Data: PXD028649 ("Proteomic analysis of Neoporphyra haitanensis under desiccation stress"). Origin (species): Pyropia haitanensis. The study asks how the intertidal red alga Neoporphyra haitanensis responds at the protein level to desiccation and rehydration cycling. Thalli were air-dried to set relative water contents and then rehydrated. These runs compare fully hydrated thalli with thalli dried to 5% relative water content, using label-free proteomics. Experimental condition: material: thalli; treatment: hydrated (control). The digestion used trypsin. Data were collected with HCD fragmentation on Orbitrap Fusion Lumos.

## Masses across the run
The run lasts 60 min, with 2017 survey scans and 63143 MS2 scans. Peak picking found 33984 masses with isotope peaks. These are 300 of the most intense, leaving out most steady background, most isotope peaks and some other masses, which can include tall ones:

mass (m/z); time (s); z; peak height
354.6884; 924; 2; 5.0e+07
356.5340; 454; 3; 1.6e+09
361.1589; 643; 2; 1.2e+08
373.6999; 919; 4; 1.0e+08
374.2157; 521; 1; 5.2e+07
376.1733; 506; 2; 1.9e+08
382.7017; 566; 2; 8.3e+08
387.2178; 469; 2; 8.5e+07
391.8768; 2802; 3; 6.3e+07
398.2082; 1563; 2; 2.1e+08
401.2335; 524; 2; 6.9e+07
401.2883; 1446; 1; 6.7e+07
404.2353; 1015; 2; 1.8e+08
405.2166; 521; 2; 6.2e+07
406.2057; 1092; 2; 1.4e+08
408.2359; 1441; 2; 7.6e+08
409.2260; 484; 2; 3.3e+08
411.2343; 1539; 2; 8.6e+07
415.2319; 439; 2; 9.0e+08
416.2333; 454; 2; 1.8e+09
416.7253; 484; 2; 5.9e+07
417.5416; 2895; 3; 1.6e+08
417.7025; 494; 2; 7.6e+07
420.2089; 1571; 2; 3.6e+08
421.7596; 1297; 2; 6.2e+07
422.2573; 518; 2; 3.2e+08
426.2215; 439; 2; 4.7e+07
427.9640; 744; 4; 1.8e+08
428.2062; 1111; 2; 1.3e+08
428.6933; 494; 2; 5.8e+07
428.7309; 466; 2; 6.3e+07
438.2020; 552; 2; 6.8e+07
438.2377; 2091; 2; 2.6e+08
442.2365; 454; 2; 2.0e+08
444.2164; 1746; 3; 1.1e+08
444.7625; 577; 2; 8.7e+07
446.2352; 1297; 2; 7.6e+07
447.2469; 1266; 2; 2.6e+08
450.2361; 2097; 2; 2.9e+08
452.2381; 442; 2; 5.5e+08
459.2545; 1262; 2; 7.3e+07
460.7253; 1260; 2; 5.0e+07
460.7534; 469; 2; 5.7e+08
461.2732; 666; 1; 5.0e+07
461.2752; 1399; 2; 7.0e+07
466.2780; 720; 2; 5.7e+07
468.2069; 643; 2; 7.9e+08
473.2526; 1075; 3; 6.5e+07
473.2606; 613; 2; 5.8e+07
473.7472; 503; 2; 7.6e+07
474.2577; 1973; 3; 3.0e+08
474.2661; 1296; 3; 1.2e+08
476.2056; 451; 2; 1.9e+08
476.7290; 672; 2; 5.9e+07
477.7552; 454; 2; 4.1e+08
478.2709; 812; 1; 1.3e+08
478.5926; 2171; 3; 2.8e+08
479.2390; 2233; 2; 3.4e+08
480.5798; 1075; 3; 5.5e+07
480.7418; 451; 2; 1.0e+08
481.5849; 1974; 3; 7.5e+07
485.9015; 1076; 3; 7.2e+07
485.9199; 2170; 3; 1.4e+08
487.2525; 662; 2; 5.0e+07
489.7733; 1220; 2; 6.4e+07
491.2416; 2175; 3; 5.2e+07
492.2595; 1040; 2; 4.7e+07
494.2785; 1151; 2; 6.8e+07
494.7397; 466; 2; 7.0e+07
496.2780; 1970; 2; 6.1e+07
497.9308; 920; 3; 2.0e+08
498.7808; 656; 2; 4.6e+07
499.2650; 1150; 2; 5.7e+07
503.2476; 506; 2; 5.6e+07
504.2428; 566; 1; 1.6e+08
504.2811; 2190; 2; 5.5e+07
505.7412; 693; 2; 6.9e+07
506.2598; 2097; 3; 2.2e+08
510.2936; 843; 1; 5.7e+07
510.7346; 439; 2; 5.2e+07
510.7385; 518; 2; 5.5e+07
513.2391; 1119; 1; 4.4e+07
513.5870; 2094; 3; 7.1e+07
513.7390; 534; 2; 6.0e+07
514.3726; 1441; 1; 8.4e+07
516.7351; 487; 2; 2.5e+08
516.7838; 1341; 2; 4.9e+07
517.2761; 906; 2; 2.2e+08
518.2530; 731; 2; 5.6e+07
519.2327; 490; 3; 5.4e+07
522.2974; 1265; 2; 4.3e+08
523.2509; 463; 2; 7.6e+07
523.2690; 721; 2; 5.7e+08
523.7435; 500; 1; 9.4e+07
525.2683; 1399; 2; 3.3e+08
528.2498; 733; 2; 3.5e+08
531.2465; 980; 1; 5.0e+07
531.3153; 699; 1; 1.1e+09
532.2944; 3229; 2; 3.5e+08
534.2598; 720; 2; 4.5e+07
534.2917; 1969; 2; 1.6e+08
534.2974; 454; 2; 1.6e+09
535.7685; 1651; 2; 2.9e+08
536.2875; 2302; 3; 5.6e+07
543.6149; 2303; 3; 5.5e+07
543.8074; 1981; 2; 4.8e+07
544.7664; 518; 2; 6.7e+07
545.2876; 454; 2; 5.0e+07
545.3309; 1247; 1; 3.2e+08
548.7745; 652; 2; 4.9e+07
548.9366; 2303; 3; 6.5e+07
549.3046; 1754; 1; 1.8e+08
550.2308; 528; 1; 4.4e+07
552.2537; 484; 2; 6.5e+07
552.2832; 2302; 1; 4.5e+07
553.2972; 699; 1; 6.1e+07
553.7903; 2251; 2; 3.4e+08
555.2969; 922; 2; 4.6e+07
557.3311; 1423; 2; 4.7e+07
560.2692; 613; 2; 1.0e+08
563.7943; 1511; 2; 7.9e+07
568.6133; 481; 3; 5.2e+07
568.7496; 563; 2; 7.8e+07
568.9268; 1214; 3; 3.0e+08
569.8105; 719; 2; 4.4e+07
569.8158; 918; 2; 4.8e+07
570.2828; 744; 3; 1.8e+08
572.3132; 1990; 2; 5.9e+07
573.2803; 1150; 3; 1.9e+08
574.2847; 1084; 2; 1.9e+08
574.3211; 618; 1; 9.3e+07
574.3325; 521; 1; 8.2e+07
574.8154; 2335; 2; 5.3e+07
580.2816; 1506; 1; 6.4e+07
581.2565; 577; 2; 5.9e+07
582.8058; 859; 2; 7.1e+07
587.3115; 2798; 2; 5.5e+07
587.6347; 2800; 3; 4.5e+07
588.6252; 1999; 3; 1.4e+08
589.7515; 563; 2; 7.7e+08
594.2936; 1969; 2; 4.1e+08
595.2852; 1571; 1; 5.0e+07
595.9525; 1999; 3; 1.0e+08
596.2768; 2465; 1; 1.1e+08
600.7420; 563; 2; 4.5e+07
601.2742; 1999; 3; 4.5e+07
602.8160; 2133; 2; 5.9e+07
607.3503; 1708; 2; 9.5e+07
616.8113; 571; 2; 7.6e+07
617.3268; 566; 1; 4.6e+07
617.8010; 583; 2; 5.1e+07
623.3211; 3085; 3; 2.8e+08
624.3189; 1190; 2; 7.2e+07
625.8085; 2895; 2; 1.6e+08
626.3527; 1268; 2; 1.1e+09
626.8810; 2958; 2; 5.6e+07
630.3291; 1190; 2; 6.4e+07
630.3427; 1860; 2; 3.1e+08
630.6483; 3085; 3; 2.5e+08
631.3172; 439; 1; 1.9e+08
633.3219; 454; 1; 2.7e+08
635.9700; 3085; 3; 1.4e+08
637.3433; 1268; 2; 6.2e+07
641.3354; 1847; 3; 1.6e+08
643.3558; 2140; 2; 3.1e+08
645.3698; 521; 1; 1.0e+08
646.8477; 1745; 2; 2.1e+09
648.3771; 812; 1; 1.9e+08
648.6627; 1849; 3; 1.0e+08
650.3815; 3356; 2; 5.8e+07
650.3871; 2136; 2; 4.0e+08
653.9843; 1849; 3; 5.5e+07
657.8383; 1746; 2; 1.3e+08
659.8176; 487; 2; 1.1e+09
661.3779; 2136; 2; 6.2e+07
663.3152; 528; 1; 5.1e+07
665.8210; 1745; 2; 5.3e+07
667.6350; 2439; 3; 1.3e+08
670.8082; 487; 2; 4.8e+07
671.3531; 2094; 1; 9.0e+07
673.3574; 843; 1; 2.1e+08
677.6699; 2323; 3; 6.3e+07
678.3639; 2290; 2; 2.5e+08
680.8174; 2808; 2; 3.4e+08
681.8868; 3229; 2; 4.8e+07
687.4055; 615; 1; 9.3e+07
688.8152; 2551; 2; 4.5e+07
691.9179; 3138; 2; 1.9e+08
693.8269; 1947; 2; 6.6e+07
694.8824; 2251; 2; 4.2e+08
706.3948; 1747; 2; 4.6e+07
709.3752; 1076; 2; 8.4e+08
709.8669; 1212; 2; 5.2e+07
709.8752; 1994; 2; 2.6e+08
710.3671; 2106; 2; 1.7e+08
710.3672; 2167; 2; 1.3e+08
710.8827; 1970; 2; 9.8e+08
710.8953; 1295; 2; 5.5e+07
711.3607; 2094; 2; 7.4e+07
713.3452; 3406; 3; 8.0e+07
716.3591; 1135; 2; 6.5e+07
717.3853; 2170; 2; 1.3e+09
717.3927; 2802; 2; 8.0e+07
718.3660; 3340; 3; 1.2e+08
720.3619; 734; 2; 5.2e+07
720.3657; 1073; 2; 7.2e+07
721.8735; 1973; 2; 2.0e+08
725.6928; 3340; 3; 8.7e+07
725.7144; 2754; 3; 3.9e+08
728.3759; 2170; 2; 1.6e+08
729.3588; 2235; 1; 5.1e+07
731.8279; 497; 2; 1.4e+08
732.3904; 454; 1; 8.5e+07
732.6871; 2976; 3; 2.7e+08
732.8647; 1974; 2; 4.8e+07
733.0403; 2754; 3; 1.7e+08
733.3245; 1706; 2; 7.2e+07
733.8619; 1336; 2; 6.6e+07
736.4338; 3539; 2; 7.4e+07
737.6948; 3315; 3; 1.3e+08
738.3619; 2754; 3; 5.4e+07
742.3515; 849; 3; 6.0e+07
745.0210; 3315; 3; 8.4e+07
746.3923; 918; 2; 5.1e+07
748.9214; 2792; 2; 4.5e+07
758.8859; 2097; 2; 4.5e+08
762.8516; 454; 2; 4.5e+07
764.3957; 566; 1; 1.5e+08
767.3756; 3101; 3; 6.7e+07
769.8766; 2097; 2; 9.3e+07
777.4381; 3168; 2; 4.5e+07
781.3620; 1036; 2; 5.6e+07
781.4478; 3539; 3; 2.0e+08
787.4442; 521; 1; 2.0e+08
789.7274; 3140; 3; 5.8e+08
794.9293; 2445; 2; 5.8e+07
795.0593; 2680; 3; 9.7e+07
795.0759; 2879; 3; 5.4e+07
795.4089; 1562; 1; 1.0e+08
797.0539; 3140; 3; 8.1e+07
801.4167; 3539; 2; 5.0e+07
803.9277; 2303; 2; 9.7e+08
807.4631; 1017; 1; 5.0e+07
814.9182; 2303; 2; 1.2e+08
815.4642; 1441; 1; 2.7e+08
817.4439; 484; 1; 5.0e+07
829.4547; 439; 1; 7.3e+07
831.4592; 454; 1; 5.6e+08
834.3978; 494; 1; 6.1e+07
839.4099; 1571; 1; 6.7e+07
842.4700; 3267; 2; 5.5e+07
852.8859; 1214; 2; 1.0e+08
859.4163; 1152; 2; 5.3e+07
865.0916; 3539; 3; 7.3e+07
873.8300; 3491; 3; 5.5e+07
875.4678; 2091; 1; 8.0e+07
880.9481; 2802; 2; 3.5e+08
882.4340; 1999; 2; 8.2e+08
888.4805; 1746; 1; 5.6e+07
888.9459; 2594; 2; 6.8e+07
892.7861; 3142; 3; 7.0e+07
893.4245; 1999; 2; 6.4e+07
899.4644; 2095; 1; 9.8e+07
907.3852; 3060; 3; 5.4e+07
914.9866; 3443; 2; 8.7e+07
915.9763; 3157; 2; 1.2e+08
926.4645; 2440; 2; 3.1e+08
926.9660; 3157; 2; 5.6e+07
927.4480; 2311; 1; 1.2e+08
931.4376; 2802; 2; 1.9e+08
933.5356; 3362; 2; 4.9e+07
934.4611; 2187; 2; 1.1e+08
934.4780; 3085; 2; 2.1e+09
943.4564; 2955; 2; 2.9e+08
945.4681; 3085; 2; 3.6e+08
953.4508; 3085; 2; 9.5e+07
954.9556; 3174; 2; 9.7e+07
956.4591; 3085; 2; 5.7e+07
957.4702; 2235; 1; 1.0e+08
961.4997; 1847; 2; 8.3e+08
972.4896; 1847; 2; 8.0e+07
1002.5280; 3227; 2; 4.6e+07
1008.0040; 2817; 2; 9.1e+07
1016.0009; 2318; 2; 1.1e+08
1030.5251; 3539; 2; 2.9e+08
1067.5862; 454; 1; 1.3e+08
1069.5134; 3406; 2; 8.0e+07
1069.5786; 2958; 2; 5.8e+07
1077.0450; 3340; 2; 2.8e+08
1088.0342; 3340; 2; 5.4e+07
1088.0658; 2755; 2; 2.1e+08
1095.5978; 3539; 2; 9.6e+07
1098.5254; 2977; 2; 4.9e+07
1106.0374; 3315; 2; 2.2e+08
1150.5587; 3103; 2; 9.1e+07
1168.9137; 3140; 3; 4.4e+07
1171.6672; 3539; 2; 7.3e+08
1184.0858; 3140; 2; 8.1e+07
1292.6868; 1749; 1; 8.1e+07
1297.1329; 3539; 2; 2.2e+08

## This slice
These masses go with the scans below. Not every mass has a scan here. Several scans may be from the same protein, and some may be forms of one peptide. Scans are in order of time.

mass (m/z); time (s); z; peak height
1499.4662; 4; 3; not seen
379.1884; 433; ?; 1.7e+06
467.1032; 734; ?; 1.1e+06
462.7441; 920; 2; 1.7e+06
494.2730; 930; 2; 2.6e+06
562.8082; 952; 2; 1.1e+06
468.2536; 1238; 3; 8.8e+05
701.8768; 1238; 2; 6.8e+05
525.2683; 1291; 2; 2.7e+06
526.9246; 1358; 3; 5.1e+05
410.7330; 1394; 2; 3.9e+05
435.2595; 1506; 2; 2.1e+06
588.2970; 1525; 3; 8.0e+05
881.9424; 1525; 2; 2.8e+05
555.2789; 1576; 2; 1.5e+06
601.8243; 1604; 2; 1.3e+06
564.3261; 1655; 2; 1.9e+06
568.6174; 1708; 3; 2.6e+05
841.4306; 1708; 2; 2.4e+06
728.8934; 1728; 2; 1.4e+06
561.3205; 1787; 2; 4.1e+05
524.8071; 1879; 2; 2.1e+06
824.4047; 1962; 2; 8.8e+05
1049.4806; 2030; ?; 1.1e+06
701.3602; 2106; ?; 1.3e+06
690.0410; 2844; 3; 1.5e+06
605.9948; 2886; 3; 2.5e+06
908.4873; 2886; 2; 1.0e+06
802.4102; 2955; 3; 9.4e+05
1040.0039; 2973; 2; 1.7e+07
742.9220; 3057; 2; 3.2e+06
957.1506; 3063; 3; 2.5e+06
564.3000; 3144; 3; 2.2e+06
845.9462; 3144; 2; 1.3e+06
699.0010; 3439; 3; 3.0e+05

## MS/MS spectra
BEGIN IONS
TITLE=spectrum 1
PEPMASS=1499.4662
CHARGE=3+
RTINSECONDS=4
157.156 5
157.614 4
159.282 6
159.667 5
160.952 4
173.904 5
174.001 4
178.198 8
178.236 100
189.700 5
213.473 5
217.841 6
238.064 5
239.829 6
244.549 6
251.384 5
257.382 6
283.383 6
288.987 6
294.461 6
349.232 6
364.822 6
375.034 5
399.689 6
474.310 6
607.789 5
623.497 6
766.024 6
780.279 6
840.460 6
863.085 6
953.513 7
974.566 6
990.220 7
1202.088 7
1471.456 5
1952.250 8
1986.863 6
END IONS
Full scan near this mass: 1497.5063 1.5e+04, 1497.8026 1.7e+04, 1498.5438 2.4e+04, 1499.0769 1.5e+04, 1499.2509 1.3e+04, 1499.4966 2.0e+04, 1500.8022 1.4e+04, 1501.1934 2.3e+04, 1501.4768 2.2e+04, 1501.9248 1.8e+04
Sequence: no confident match

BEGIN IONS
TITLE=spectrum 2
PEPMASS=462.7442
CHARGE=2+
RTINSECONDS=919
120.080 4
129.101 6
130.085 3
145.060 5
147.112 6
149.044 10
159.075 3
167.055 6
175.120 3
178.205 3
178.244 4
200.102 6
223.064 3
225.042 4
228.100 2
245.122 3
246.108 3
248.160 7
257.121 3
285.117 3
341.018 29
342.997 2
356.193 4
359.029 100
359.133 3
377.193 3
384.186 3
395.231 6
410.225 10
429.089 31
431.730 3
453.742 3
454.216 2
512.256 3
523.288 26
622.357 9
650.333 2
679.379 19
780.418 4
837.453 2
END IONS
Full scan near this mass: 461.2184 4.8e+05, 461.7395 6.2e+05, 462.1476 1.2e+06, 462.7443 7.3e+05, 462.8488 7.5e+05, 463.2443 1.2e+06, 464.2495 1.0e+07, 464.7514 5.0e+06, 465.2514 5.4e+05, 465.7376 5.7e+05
Sequence: SGTGVGAFTK (prob. 0.99)
Marked peaks: immonium F (120.080), y1-H2O (129.101), y1-NH3 (130.085), b2 (145.060), y1 (147.112), b3-H2O (228.100), b3 (246.108), y2 (248.160), b4-H2O (285.117), b5-H2O (384.186), y3 (395.231), y9-H2O++ (410.225), prec-H2O++ (453.742), b7-H2O (512.256), y5 (523.288), y6 (622.357), y7 (679.379), y8 (780.418), y9 (837.453)

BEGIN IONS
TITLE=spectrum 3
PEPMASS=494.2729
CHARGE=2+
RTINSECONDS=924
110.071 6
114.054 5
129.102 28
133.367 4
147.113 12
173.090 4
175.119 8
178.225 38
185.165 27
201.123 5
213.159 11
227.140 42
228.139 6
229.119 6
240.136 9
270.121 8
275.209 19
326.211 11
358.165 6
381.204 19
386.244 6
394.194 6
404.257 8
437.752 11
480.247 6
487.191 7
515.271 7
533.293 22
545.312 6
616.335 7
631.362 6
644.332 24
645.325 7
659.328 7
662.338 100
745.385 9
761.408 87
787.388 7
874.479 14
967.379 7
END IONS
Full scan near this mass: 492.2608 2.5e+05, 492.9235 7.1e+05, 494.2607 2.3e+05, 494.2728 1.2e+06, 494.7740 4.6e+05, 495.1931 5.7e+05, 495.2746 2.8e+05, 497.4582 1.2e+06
Sequence: [+42.0106]-ALVEEEKK (prob. 0.99)
Marked peaks: b1 (114.054), y1-H2O (129.102), y1 (147.113), int(LV-CO) (185.165), int(VE-CO) (201.123), int(LV) (213.159), b2 (227.140), int(VE) (229.119), y2 (275.209), b3 (326.211), int(VEE) (358.165), y6++ (381.204), y3-H2O (386.244), y3 (404.257), y7++ (437.752), y4 (533.293), y5-H2O (644.332), y5 (662.338), y6 (761.408), y7 (874.479)

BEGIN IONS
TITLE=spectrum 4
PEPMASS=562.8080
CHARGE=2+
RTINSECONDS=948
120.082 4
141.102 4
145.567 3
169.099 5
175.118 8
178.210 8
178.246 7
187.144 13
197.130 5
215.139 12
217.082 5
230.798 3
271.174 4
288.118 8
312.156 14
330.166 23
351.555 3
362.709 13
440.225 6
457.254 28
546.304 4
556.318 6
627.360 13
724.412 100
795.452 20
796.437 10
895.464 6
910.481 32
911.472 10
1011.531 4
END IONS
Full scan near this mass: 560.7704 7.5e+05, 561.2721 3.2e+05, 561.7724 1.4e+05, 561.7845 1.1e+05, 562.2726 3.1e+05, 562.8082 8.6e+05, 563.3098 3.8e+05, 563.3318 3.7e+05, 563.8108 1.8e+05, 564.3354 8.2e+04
Sequence: LTDAPAVPNAR (prob. 0.99)
Marked peaks: int(AP-CO) (141.102), int(AP) (169.099), y1 (175.118), a2 (187.144), b2-H2O (197.130), b2 (215.139), int(TD) (217.082), int(TDA) (288.118), b3-H2O (312.156), b3 (330.166), y7++ (362.709), y4-NH3 (440.225), y4 (457.254), y5 (556.318), y6 (627.360), y7 (724.412), y8 (795.452), y9 (910.481), y10 (1011.531)

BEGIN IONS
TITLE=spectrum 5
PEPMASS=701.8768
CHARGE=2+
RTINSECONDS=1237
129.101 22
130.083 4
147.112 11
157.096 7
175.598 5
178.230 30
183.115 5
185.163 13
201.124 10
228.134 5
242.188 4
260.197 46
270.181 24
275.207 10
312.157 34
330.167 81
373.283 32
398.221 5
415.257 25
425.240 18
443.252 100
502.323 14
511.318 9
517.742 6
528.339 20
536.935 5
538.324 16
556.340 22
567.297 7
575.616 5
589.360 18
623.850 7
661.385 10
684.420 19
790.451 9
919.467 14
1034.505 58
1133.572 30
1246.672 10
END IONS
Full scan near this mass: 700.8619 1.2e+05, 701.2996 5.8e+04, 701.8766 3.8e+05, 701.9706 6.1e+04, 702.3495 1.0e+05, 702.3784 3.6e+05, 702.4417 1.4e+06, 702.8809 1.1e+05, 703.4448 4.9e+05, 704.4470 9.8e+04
Sequence: GVLVDEEGITDKK (prob. 0.99)
Marked peaks: a2 (129.101), y1 (147.112), b2 (157.096), a3 (242.188), b3 (270.181), y2 (275.207), int(ITD-H2O) (312.157), int(ITD) (330.167), y10++ (567.297), y6 (661.385), y8 (919.467), y9 (1034.505), y10 (1133.572), y11 (1246.672)

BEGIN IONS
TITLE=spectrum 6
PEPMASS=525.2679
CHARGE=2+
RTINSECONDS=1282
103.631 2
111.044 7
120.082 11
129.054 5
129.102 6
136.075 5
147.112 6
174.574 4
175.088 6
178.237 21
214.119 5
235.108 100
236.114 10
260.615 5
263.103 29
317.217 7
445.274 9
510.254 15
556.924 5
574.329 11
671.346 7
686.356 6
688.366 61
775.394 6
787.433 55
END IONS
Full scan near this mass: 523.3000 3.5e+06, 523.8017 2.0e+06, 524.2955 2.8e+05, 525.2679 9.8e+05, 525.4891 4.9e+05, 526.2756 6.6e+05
Sequence: DFVNEQGIK (prob. 0.99)
Marked peaks: immonium F (120.082), y1-H2O (129.102), y1 (147.112), int(VN) (214.119), a2 (235.108), b2 (263.103), y3 (317.217), y4 (445.274), y5 (574.329), y6-NH3 (671.346), y6 (688.366), y7 (787.433)

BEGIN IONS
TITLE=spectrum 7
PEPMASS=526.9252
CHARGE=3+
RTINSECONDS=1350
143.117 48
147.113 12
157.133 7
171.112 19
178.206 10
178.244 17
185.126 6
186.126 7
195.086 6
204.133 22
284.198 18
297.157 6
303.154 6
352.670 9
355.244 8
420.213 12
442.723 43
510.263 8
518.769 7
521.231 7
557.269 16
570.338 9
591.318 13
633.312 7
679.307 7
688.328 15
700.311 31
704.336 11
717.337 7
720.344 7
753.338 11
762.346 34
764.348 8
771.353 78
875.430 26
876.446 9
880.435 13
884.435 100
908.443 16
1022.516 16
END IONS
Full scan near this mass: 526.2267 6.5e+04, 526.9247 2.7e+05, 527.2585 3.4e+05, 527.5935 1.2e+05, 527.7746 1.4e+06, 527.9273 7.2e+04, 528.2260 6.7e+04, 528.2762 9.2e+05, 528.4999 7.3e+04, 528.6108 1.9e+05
Sequence: TDRPYEIFHTDGK (prob. 0.99)
Marked peaks: y1 (147.113), y2-H2O (186.126), y2 (204.133), y6++ (352.670), y4 (420.213), y5 (557.269), b5 (633.312), b11-H2O++ (679.307), b11++ (688.328), y6 (704.336), b6 (762.346), b7 (875.430)

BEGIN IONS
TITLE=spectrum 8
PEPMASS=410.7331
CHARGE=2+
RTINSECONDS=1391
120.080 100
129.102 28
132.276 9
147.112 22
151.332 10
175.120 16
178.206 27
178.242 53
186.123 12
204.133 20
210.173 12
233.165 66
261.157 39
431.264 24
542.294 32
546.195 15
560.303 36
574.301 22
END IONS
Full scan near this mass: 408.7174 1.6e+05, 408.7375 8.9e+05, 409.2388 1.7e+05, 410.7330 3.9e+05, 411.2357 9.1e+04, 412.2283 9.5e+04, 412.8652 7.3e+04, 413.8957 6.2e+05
Sequence: FIEGLGGK (prob. 0.99)
Marked peaks: immonium F (120.080), y1-H2O (129.102), y1 (147.112), y2-H2O (186.123), y2 (204.133), a2 (233.165), b2 (261.157), y5 (431.264), b5-H2O (542.294), b5 (560.303)

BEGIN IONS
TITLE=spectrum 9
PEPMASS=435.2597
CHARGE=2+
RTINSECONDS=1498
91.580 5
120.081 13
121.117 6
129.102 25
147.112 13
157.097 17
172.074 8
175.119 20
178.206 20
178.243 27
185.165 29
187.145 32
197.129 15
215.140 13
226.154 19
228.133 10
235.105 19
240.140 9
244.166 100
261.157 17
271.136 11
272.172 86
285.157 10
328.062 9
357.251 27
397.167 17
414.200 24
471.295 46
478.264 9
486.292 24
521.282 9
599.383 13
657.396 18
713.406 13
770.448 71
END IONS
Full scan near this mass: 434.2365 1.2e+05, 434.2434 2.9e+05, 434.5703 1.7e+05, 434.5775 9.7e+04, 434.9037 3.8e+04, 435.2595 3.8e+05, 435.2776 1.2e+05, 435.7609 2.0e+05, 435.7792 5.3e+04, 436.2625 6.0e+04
Sequence: VGNLELPK (prob. 0.99)
Marked peaks: a2 (129.102), y1 (147.112), b2 (157.097), y2-H2O (226.154), y2 (244.166), b3 (271.136), int(GNL) (285.157), y3 (357.251), int(GNLE) (414.200), y4 (486.292), y5 (599.383), y6 (713.406), y7 (770.448)

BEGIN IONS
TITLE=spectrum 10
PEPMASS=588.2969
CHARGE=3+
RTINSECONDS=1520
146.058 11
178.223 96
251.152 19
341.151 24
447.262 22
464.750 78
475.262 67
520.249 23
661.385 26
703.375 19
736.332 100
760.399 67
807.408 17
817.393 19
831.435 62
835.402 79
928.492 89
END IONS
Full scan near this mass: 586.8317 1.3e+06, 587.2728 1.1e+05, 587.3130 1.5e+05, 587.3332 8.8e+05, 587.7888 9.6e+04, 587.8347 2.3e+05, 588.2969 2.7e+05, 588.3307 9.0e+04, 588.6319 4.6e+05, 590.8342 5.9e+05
Sequence: HIGPDTDVPAGDIGVSGR (prob. 0.90)
Marked peaks: b2 (251.152), y10++ (464.750), y5 (475.262), b5 (520.249), y7 (703.375), b7 (736.332), y8 (760.399), a8 (807.408), b8-H2O (817.393), y9 (831.435), b8 (835.402), y10 (928.492)

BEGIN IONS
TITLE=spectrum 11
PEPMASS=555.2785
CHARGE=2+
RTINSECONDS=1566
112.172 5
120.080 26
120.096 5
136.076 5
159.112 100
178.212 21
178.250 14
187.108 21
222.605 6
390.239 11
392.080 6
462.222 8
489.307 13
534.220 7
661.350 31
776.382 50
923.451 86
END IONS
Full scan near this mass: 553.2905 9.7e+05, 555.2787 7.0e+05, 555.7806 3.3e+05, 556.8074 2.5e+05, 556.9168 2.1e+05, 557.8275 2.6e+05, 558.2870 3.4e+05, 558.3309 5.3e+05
Sequence: SVFDGDVSGVK (prob. 0.99)
Marked peaks: immonium F (120.080), a2 (159.112), b2 (187.108), y4 (390.239), y9++ (462.222), y5 (489.307), y7 (661.350), y8 (776.382), y9 (923.451)

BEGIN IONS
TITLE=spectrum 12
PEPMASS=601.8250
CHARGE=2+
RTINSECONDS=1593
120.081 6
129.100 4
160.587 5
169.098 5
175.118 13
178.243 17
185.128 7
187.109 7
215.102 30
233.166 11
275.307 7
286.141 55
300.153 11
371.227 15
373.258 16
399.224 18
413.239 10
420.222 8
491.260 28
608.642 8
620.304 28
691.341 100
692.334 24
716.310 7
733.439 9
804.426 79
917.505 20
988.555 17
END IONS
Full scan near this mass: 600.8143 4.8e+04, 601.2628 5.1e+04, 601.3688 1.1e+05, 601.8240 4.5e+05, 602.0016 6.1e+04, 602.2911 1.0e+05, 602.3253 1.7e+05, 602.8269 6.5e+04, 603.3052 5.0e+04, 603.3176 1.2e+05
Sequence: VDALLAEAGTSR (prob. 0.99)
Marked peaks: y1 (175.118), int(AL) (185.128), a2 (187.109), b2 (215.102), b3 (286.141), b4 (399.224), int(DALL) (413.239), y4 (420.222), y5 (491.260), y6 (620.304), y7 (691.341), y8 (804.426), y9 (917.505), y10 (988.555)

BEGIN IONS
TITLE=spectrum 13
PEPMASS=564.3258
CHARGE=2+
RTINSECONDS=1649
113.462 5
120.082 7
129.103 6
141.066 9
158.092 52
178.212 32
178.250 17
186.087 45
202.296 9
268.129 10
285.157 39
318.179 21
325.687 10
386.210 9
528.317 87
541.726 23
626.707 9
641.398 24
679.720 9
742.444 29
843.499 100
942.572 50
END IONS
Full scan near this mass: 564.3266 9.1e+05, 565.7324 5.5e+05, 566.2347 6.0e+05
Sequence: NAVTTLPLGGGK (prob. 0.99)
Marked peaks: y1-H2O (129.103), a2 (158.092), b2 (186.087), b3-NH3 (268.129), b3 (285.157), y4 (318.179), b4 (386.210), y6 (528.317), y7 (641.398), y8 (742.444), y9 (843.499), y10 (942.572)

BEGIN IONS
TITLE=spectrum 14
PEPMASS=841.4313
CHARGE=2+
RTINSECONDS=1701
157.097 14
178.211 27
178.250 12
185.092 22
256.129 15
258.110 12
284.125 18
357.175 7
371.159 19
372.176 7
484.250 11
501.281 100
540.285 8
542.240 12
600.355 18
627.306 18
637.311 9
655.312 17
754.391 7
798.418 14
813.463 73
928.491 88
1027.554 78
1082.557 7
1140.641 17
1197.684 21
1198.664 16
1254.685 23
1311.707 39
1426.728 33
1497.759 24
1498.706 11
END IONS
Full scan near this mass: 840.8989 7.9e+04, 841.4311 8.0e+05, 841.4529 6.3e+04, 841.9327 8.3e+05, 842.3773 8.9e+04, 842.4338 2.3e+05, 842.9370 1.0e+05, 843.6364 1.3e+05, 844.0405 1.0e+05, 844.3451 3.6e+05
Sequence: SPADGGGLVDGGVVPQTR (prob. 0.99)
Marked peaks: a2 (157.097), b2 (185.092), b3 (256.129), int(PAD) (284.125), b4 (371.159), y4-NH3 (484.250), y4 (501.281), y5 (600.355), b8 (655.312), y8 (813.463), y9 (928.491), y10 (1027.554), y11 (1140.641), y13 (1254.685), y14 (1311.707), y15 (1426.728), y16 (1497.759)

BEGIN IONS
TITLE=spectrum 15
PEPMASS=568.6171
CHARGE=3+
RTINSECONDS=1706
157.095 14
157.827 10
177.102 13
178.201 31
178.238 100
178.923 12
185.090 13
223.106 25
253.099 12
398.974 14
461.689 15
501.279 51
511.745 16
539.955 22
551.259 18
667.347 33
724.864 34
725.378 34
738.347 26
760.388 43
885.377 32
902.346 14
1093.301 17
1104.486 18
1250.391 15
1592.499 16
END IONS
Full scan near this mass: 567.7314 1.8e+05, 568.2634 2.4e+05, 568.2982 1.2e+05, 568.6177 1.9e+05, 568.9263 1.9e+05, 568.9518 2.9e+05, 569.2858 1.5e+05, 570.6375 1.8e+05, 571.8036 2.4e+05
Sequence: SPADGGGLVDGGVVPQTR + a sodium ion in place of a proton (+21.982 Da) (site open) (prob. 0.40)
Marked peaks: a2 (157.095), b2 (185.090), y4 (501.279), y14++ (667.347), y15++ (724.864), y16++ (760.388), b13 (1104.486)

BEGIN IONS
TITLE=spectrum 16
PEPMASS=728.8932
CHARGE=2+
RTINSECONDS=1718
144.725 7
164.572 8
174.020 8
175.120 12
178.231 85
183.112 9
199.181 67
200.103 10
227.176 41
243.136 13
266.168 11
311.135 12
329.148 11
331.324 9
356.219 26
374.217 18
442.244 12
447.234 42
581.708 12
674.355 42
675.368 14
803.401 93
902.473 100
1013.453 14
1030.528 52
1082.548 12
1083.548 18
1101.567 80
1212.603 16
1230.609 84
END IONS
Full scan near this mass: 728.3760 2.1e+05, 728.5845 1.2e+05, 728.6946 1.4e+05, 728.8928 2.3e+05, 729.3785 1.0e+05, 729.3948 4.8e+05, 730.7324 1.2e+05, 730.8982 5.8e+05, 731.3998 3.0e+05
Sequence: LLEAQVENISGQR (prob. 0.99)
Marked peaks: y1 (175.120), a2 (199.181), int(AQ) (200.103), b2 (227.176), int(LE) (243.136), int(EAQ-H2O) (311.135), int(EAQ) (329.148), b3 (356.219), y4 (447.234), y6 (674.355), y7 (803.401), y8 (902.473), y9 (1030.528), y10-H2O (1083.548), y10 (1101.567), y11-H2O (1212.603), y11 (1230.609)

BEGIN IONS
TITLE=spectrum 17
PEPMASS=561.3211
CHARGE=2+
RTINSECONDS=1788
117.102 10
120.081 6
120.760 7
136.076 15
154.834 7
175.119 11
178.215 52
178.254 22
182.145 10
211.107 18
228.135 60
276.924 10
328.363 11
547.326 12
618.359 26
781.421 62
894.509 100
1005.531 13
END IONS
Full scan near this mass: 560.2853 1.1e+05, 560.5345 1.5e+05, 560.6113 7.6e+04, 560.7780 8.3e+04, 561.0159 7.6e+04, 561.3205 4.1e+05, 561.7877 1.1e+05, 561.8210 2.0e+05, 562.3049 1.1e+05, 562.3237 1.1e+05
Sequence: VQLYATSLAR (prob. 0.98)
Marked peaks: immonium Y (136.076), y1 (175.119), b2-NH3 (211.107), b2 (228.135), y5 (547.326), y6 (618.359), y7 (781.421), y8 (894.509), y9-NH3 (1005.531)

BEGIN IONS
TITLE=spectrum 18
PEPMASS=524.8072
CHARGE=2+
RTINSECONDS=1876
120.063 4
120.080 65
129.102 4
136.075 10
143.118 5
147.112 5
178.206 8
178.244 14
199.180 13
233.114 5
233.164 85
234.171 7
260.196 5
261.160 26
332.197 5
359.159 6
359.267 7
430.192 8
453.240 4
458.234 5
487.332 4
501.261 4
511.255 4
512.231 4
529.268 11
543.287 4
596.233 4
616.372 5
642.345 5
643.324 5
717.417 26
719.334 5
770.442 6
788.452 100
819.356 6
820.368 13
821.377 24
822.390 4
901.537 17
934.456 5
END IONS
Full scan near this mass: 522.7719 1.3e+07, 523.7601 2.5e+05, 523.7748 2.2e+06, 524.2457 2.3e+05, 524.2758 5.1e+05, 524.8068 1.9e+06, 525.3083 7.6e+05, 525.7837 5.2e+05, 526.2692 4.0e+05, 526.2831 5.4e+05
Sequence: FLATEQVLK (prob. 0.99)
Marked peaks: immonium F (120.080), y1-H2O (129.102), y1 (147.112), a2 (233.164), y2 (260.196), b2 (261.160), b3 (332.197), int(TEQ) (359.159), y3 (359.267), int(ATEQ) (430.192), y4 (487.332), y5 (616.372), y6 (717.417), y7-H2O (770.442), y7 (788.452), y8 (901.537)

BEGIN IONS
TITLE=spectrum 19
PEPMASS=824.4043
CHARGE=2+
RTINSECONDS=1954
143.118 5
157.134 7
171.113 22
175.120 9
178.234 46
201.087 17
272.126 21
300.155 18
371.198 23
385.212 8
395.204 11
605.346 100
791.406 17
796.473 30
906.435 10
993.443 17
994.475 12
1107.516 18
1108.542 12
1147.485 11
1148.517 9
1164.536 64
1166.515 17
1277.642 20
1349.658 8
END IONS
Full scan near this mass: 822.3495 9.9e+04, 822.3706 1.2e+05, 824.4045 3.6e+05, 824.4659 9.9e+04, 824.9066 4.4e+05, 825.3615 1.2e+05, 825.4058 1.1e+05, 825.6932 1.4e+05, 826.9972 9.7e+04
Sequence: VAEALGNSDADPLGYR (prob. 0.99)
Marked peaks: a2 (143.118), b2 (171.113), y1 (175.120), int(AE) (201.087), int(AEA) (272.126), b3 (300.155), b4 (371.198), int(AEAL) (385.212), y3 (395.204), y5 (605.346), y7 (791.406), y8 (906.435), y10 (1107.516), y11-NH3 (1147.485), y11 (1164.536)

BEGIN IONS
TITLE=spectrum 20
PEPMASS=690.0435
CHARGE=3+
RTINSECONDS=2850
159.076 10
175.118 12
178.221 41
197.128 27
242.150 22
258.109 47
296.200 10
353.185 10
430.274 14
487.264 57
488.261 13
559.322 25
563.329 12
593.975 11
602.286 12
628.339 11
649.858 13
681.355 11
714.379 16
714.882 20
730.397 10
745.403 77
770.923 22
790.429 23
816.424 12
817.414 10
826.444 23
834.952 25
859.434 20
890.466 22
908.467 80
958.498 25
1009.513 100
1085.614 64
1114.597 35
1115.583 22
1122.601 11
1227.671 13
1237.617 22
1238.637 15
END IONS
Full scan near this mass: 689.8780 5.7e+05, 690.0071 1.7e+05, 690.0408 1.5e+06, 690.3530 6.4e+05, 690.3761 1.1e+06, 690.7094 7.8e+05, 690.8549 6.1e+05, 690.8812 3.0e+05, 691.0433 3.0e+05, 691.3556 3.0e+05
Sequence: SALQQLEALGVVEKDPTGGR (prob. 0.99)
Marked peaks: b2 (159.076), y1 (175.118), int(ALG) (242.150), y5 (487.264), y6 (602.286), y13++ (649.858), y14++ (714.379), y14++ iso1 (714.882), y7 (730.397), y15++ (770.923), y16-NH3++ (826.444), y16++ (834.952), y8 (859.434), b17++ (890.466), y9 (958.498), y11 (1114.597), y12 (1227.671)

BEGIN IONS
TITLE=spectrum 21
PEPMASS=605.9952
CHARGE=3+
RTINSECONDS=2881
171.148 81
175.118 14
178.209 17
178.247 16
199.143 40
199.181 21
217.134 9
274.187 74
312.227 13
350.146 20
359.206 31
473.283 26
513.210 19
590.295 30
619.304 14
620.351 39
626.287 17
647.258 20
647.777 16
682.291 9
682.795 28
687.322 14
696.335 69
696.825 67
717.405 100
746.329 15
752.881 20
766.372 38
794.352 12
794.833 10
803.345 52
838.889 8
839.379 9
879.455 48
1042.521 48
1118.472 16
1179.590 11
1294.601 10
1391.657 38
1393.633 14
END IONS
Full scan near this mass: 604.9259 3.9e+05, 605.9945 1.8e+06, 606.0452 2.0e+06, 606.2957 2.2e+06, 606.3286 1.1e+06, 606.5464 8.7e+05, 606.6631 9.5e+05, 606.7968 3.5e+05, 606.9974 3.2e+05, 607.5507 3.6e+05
Sequence: VVIIPDHYIFTEDVR (prob. 0.99)
Marked peaks: a2 (171.148), y1 (175.118), b2 (199.143), y2 (274.187), b3 (312.227), int(PDH) (350.146), int(PDHY) (513.210), y9++ (590.295), y5 (619.304), y11-H2O++ (687.322), y11++ (696.335), y12++ (752.881), y6 (766.372), y7 (879.455), y8 (1042.521), y9 (1179.590), y10 (1294.601), y11 (1391.657)

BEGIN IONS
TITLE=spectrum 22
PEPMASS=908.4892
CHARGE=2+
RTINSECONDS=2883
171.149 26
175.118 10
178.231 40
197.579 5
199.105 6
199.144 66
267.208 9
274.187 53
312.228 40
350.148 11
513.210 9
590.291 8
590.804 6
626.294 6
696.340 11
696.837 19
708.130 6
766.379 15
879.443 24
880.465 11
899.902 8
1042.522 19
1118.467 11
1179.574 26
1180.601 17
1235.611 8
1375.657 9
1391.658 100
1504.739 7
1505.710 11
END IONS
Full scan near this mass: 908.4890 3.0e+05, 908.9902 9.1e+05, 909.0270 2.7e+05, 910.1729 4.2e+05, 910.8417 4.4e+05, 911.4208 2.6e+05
The same neutral mass as scan 21, in a different charge state and at about the same time. The peaks in common include that scan's y2, y6, y7, y8, y9, y9++, y11 and y11++.
Sequence: VVIIPDHYIFTEDVR (prob. 0.99)
Marked peaks: a2 (171.149), y1 (175.118), b2 (199.144), y2 (274.187), b3 (312.228), int(PDH) (350.148), int(PDHY) (513.210), y9++ (590.291), int(PDHYI) (626.294), y11++ (696.340), y11++ iso1 (696.837), y6 (766.379), y7 (879.443), y8 (1042.522), y9 (1179.574), y11 (1391.658), y12 (1504.739)

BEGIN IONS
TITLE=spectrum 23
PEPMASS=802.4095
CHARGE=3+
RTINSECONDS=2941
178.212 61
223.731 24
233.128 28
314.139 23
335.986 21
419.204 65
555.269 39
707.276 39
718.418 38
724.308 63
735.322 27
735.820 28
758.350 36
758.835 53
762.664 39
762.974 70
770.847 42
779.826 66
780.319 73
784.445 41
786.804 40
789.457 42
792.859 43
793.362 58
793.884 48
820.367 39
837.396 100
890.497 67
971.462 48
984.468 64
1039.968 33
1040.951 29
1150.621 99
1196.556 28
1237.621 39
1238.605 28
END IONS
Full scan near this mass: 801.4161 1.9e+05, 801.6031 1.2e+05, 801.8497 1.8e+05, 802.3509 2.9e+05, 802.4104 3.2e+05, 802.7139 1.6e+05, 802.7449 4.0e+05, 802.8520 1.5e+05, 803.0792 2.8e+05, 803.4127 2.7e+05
Sequence: QGHSEGQIFLASPYTAAASAITGK (prob. 0.90)
Marked peaks: b8++ (419.204), b7-NH3 (707.276), y8 (718.418), b7 (724.308), y9 (789.457), b8-NH3 (820.367), b8 (837.396), y10 (890.497), b9 (984.468), y12 (1150.621), b12-H2O (1237.621), b12-NH3 (1238.605)

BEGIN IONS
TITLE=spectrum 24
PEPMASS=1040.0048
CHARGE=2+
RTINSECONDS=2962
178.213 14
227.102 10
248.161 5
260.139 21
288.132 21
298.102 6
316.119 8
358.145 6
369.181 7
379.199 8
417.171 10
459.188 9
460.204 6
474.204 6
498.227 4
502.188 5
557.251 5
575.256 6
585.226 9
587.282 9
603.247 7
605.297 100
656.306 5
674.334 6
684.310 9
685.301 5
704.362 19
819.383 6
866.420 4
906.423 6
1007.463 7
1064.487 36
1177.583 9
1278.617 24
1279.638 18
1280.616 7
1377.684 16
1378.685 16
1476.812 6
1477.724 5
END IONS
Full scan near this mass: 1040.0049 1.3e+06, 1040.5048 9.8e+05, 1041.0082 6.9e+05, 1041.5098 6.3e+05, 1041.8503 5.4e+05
Sequence: unidentified

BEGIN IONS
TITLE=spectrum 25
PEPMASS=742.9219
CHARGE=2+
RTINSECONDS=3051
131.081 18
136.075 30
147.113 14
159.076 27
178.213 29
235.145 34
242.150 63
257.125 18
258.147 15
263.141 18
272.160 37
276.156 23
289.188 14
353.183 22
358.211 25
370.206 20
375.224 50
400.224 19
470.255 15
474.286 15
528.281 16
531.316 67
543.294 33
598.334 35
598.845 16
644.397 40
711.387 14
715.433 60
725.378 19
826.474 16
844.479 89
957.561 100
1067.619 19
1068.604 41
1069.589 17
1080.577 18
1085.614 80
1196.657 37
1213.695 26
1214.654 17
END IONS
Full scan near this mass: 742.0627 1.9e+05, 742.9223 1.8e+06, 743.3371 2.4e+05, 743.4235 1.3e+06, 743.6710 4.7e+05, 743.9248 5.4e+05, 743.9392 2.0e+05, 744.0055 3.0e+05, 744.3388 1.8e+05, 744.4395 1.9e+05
Against scan 20, this peptide measures about 583.28 Da lighter. Shared peaks include scan 20's b2. Shifted by that mass: scan 20's y7 to 147.113 (y1 here), y8 to 276.156 (y2 here), y9 to 375.224 (y3 here), y11 to 531.316 (y5 here), y12 to 644.397 (y6 here).
Sequence: SALQQLEALGVVEK (prob. 0.99)
Marked peaks: a2 (131.081), y1 (147.113), b2 (159.076), int(LQ) (242.150), int(QQ) (257.125), y2-H2O (258.147), b3 (272.160), y2 (276.156), int(LQQ) (370.206), y3 (375.224), b4 (400.224), y4 (474.286), b5 (528.281), y5 (531.316), y11-H2O++ (598.334), y6 (644.397), y7 (715.433), y8-H2O (826.474), y8 (844.479), y9 (957.561), y10-H2O (1067.619), y10-NH3 (1068.604), y10 (1085.614), y11-NH3 (1196.657), y11 (1213.695)

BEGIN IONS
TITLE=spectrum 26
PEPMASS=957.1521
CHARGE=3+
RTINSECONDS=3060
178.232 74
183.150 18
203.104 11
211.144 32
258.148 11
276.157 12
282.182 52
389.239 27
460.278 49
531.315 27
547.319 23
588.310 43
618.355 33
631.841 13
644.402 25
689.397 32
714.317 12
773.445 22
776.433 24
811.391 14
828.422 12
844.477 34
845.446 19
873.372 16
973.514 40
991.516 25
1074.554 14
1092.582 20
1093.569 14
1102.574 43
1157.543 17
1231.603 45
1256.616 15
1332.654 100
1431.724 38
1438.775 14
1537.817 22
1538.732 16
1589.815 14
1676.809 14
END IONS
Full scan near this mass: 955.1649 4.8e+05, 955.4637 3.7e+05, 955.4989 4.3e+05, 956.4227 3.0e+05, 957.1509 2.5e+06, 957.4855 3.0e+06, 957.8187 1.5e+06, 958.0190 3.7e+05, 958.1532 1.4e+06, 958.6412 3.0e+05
Sequence: PLAPPAAASSQTTSSAVTEEEAELAALEK (prob. 0.99)
Marked peaks: a2 (183.150), int(TT) (203.104), b2 (211.144), y2-H2O (258.148), y2 (276.157), b3 (282.182), y3 (389.239), y4 (460.278), y5 (531.315), b6 (547.319), b7 (618.355), y6 (644.402), b8 (689.397), y7 (773.445), b9 (776.433), y8 (844.477), b10-H2O (845.446), y9 (973.514), b11 (991.516), b12-H2O (1074.554), b12 (1092.582), y10 (1102.574), y11 (1231.603), y12 (1332.654), y13 (1431.724), y15 (1589.815), y16 (1676.809)

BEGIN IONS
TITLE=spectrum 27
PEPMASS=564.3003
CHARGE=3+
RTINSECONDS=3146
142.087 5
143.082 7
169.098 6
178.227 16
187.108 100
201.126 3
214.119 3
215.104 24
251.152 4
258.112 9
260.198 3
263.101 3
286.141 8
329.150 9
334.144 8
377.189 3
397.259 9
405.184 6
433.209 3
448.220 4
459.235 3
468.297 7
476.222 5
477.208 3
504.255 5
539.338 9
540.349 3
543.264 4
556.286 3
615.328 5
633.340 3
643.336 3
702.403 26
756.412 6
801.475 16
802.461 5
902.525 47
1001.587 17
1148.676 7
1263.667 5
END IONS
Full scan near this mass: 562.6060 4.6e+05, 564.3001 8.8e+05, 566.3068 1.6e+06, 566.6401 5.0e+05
Sequence: DVAAADFVTVYAAHLK (prob. 0.99)
Marked peaks: int(AA) (143.082), a2 (187.108), int(VT) (201.126), int(AAA) (214.119), b2 (215.104), int(HL) (251.152), int(AAD) (258.112), y2 (260.198), b3 (286.141), int(AAAD) (329.150), int(ADF) (334.144), y3 (397.259), int(AADF) (405.184), int(ADFV) (433.209), y4 (468.297), y5 (539.338), y6 (702.403), y7 (801.475), y8 (902.525), y9 (1001.587), y10 (1148.676), y11 (1263.667)

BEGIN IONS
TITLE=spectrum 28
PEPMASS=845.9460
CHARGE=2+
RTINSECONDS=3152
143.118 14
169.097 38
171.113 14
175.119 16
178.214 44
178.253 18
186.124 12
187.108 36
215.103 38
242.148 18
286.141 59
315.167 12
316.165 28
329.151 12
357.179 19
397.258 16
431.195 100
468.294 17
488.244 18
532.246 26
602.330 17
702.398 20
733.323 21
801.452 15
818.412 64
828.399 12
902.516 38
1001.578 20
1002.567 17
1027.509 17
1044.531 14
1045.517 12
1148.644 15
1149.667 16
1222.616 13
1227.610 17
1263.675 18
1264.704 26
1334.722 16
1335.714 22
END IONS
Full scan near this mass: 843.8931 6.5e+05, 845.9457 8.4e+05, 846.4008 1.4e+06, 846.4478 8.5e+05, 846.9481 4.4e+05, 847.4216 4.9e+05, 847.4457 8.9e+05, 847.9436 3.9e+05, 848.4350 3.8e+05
Same neutral mass as scan 27, in a different charge state and at about the same time. Recurring here: scan 27's b2, b3, y3, y4, y6, y8, y9 and y11.
Sequence: DVAAADFVTVYAAHLK (prob. 0.99)
Marked peaks: a2 (187.108), b2 (215.103), int(VAA) (242.148), b3 (286.141), b4 (357.179), y3 (397.258), y4 (468.294), y6 (702.398), y7 (801.452), y8 (902.516), y9 (1001.578), y10 (1148.644), y11 (1263.675), y12 (1334.722), y12 iso1 (1335.714)

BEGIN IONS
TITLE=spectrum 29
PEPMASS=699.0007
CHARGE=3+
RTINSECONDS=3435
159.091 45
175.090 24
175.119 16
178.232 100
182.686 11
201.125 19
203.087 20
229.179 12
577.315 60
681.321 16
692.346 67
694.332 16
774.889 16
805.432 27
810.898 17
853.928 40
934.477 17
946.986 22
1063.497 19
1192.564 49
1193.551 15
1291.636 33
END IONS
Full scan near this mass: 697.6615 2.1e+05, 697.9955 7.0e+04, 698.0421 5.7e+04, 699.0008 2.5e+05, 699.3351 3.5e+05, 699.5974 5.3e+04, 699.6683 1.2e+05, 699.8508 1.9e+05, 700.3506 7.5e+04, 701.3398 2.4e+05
Sequence: MAWSAEKVEEELDGIMTR (prob. 0.99)
Marked peaks: immonium W (159.091), a2 (175.090), y1 (175.119), b2 (203.087), y5 (577.315), y6 (692.346), y13++ (774.889), y7 (805.432), y15++ (853.928), y8 (934.477), y10 (1192.564), y11 (1291.636)

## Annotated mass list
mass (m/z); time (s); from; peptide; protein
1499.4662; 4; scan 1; unknown; -
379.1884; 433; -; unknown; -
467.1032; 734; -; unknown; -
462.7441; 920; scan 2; SGTGVGAFTK; Uncharacterized protein (A0ACC3BUE2)
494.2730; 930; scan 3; [+42.0106]-ALVEEEKK; Uncharacterized protein (A0ACC3BUE2)
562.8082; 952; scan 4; LTDAPAVPNAR; Uncharacterized protein (A0ACC3CHI6)
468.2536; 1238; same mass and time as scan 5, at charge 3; GVLVDEEGITDKK; gdh
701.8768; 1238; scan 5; GVLVDEEGITDKK; gdh
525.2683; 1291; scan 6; DFVNEQGIK; Uncharacterized protein (A0ACC3BZZ0)
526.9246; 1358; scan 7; TDRPYEIFHTDGK; Uncharacterized protein (A0ACC3BZZ0)
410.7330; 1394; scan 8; FIEGLGGK; Uncharacterized protein (A0ACC3BYY6)
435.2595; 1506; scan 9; VGNLELPK; Uncharacterized protein (A0ACC3BUE2)
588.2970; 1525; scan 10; HIGPDTDVPAGDIGVSGR; gdh
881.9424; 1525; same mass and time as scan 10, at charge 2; HIGPDTDVPAGDIGVSGR; gdh
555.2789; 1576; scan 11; SVFDGDVSGVK; Uncharacterized protein (A0ACC3CE19)
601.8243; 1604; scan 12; VDALLAEAGTSR; Uncharacterized protein (A0ACC3CAD2)
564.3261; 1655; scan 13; NAVTTLPLGGGK; gdh
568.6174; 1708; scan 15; SPADGGGLVDGGVVPQTR + a sodium ion in place of a proton (+21.982 Da) (site open) (only a guess); Uncharacterized protein (A0ACC3CAD2), if the peptide is right
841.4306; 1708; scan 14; SPADGGGLVDGGVVPQTR; Uncharacterized protein (A0ACC3CAD2)
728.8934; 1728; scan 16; LLEAQVENISGQR; Uncharacterized protein (A0ACC3CHI6)
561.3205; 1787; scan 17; VQLYATSLAR; Uncharacterized protein (A0ACC3C098)
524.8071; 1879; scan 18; FLATEQVLK; gdh
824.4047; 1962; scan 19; VAEALGNSDADPLGYR; Uncharacterized protein (A0ACC3BRJ2)
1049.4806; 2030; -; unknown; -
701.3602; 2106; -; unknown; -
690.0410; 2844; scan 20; SALQQLEALGVVEKDPTGGR; Uncharacterized protein (A0ACC3BUE2)
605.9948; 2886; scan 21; VVIIPDHYIFTEDVR; Uncharacterized protein (A0ACC3BZZ0)
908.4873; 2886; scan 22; VVIIPDHYIFTEDVR; Uncharacterized protein (A0ACC3BZZ0)
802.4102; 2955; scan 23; QGHSEGQIFLASPYTAAASAITGK; Uncharacterized protein (A0ACC3BZZ0)
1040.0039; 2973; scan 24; unknown; -
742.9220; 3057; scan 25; SALQQLEALGVVEK; Uncharacterized protein (A0ACC3BUE2)
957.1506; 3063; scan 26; PLAPPAAASSQTTSSAVTEEEAELAALEK; Uncharacterized protein (A0ACC3CHI6)
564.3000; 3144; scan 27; DVAAADFVTVYAAHLK; Uncharacterized protein (A0ACC3BUE2)
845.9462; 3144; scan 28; DVAAADFVTVYAAHLK; Uncharacterized protein (A0ACC3BUE2)
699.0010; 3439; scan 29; MAWSAEKVEEELDGIMTR; gdh

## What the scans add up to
- Scans 2, 3, 9, 20, 25, 27 and 28: 6 peptides of Uncharacterized protein (I4F81_004242, A0ACC3BUE2, Pyropia yezoensis). These scans cover residues 2-9, 17-32, 34-41, 77-86 and 111-130 of its 151 residues.
- Scans 4, 16 and 26: 3 peptides of Uncharacterized protein (I4F81_011882, A0ACC3CHI6, Pyropia yezoensis). These scans cover residues 49-61 and 155-194 of its 214 residues.
- Scans 5, 10, 13, 18 and 29: 5 peptides of Glutamate dehydrogenase (gdh, Q7XXT6, Pyropia yezoensis). These scans cover residues 135-155, 184-201, 293-305 and 430-447 of its 487 residues.
- Scans 6, 7, 21, 22 and 23: 4 peptides of Uncharacterized protein (I4F81_005985, A0ACC3BZZ0, Pyropia yezoensis). These scans cover residues 129-143, 153-161, 321-333 and 475-498 of its 522 residues.
- Scans 12 and 14: 2 peptides of Uncharacterized protein (I4F81_009287, A0ACC3CAD2, Pyropia yezoensis). These scans cover residues 38-49 and 149-166 of its 240 residues. Scan 15 may belong here too.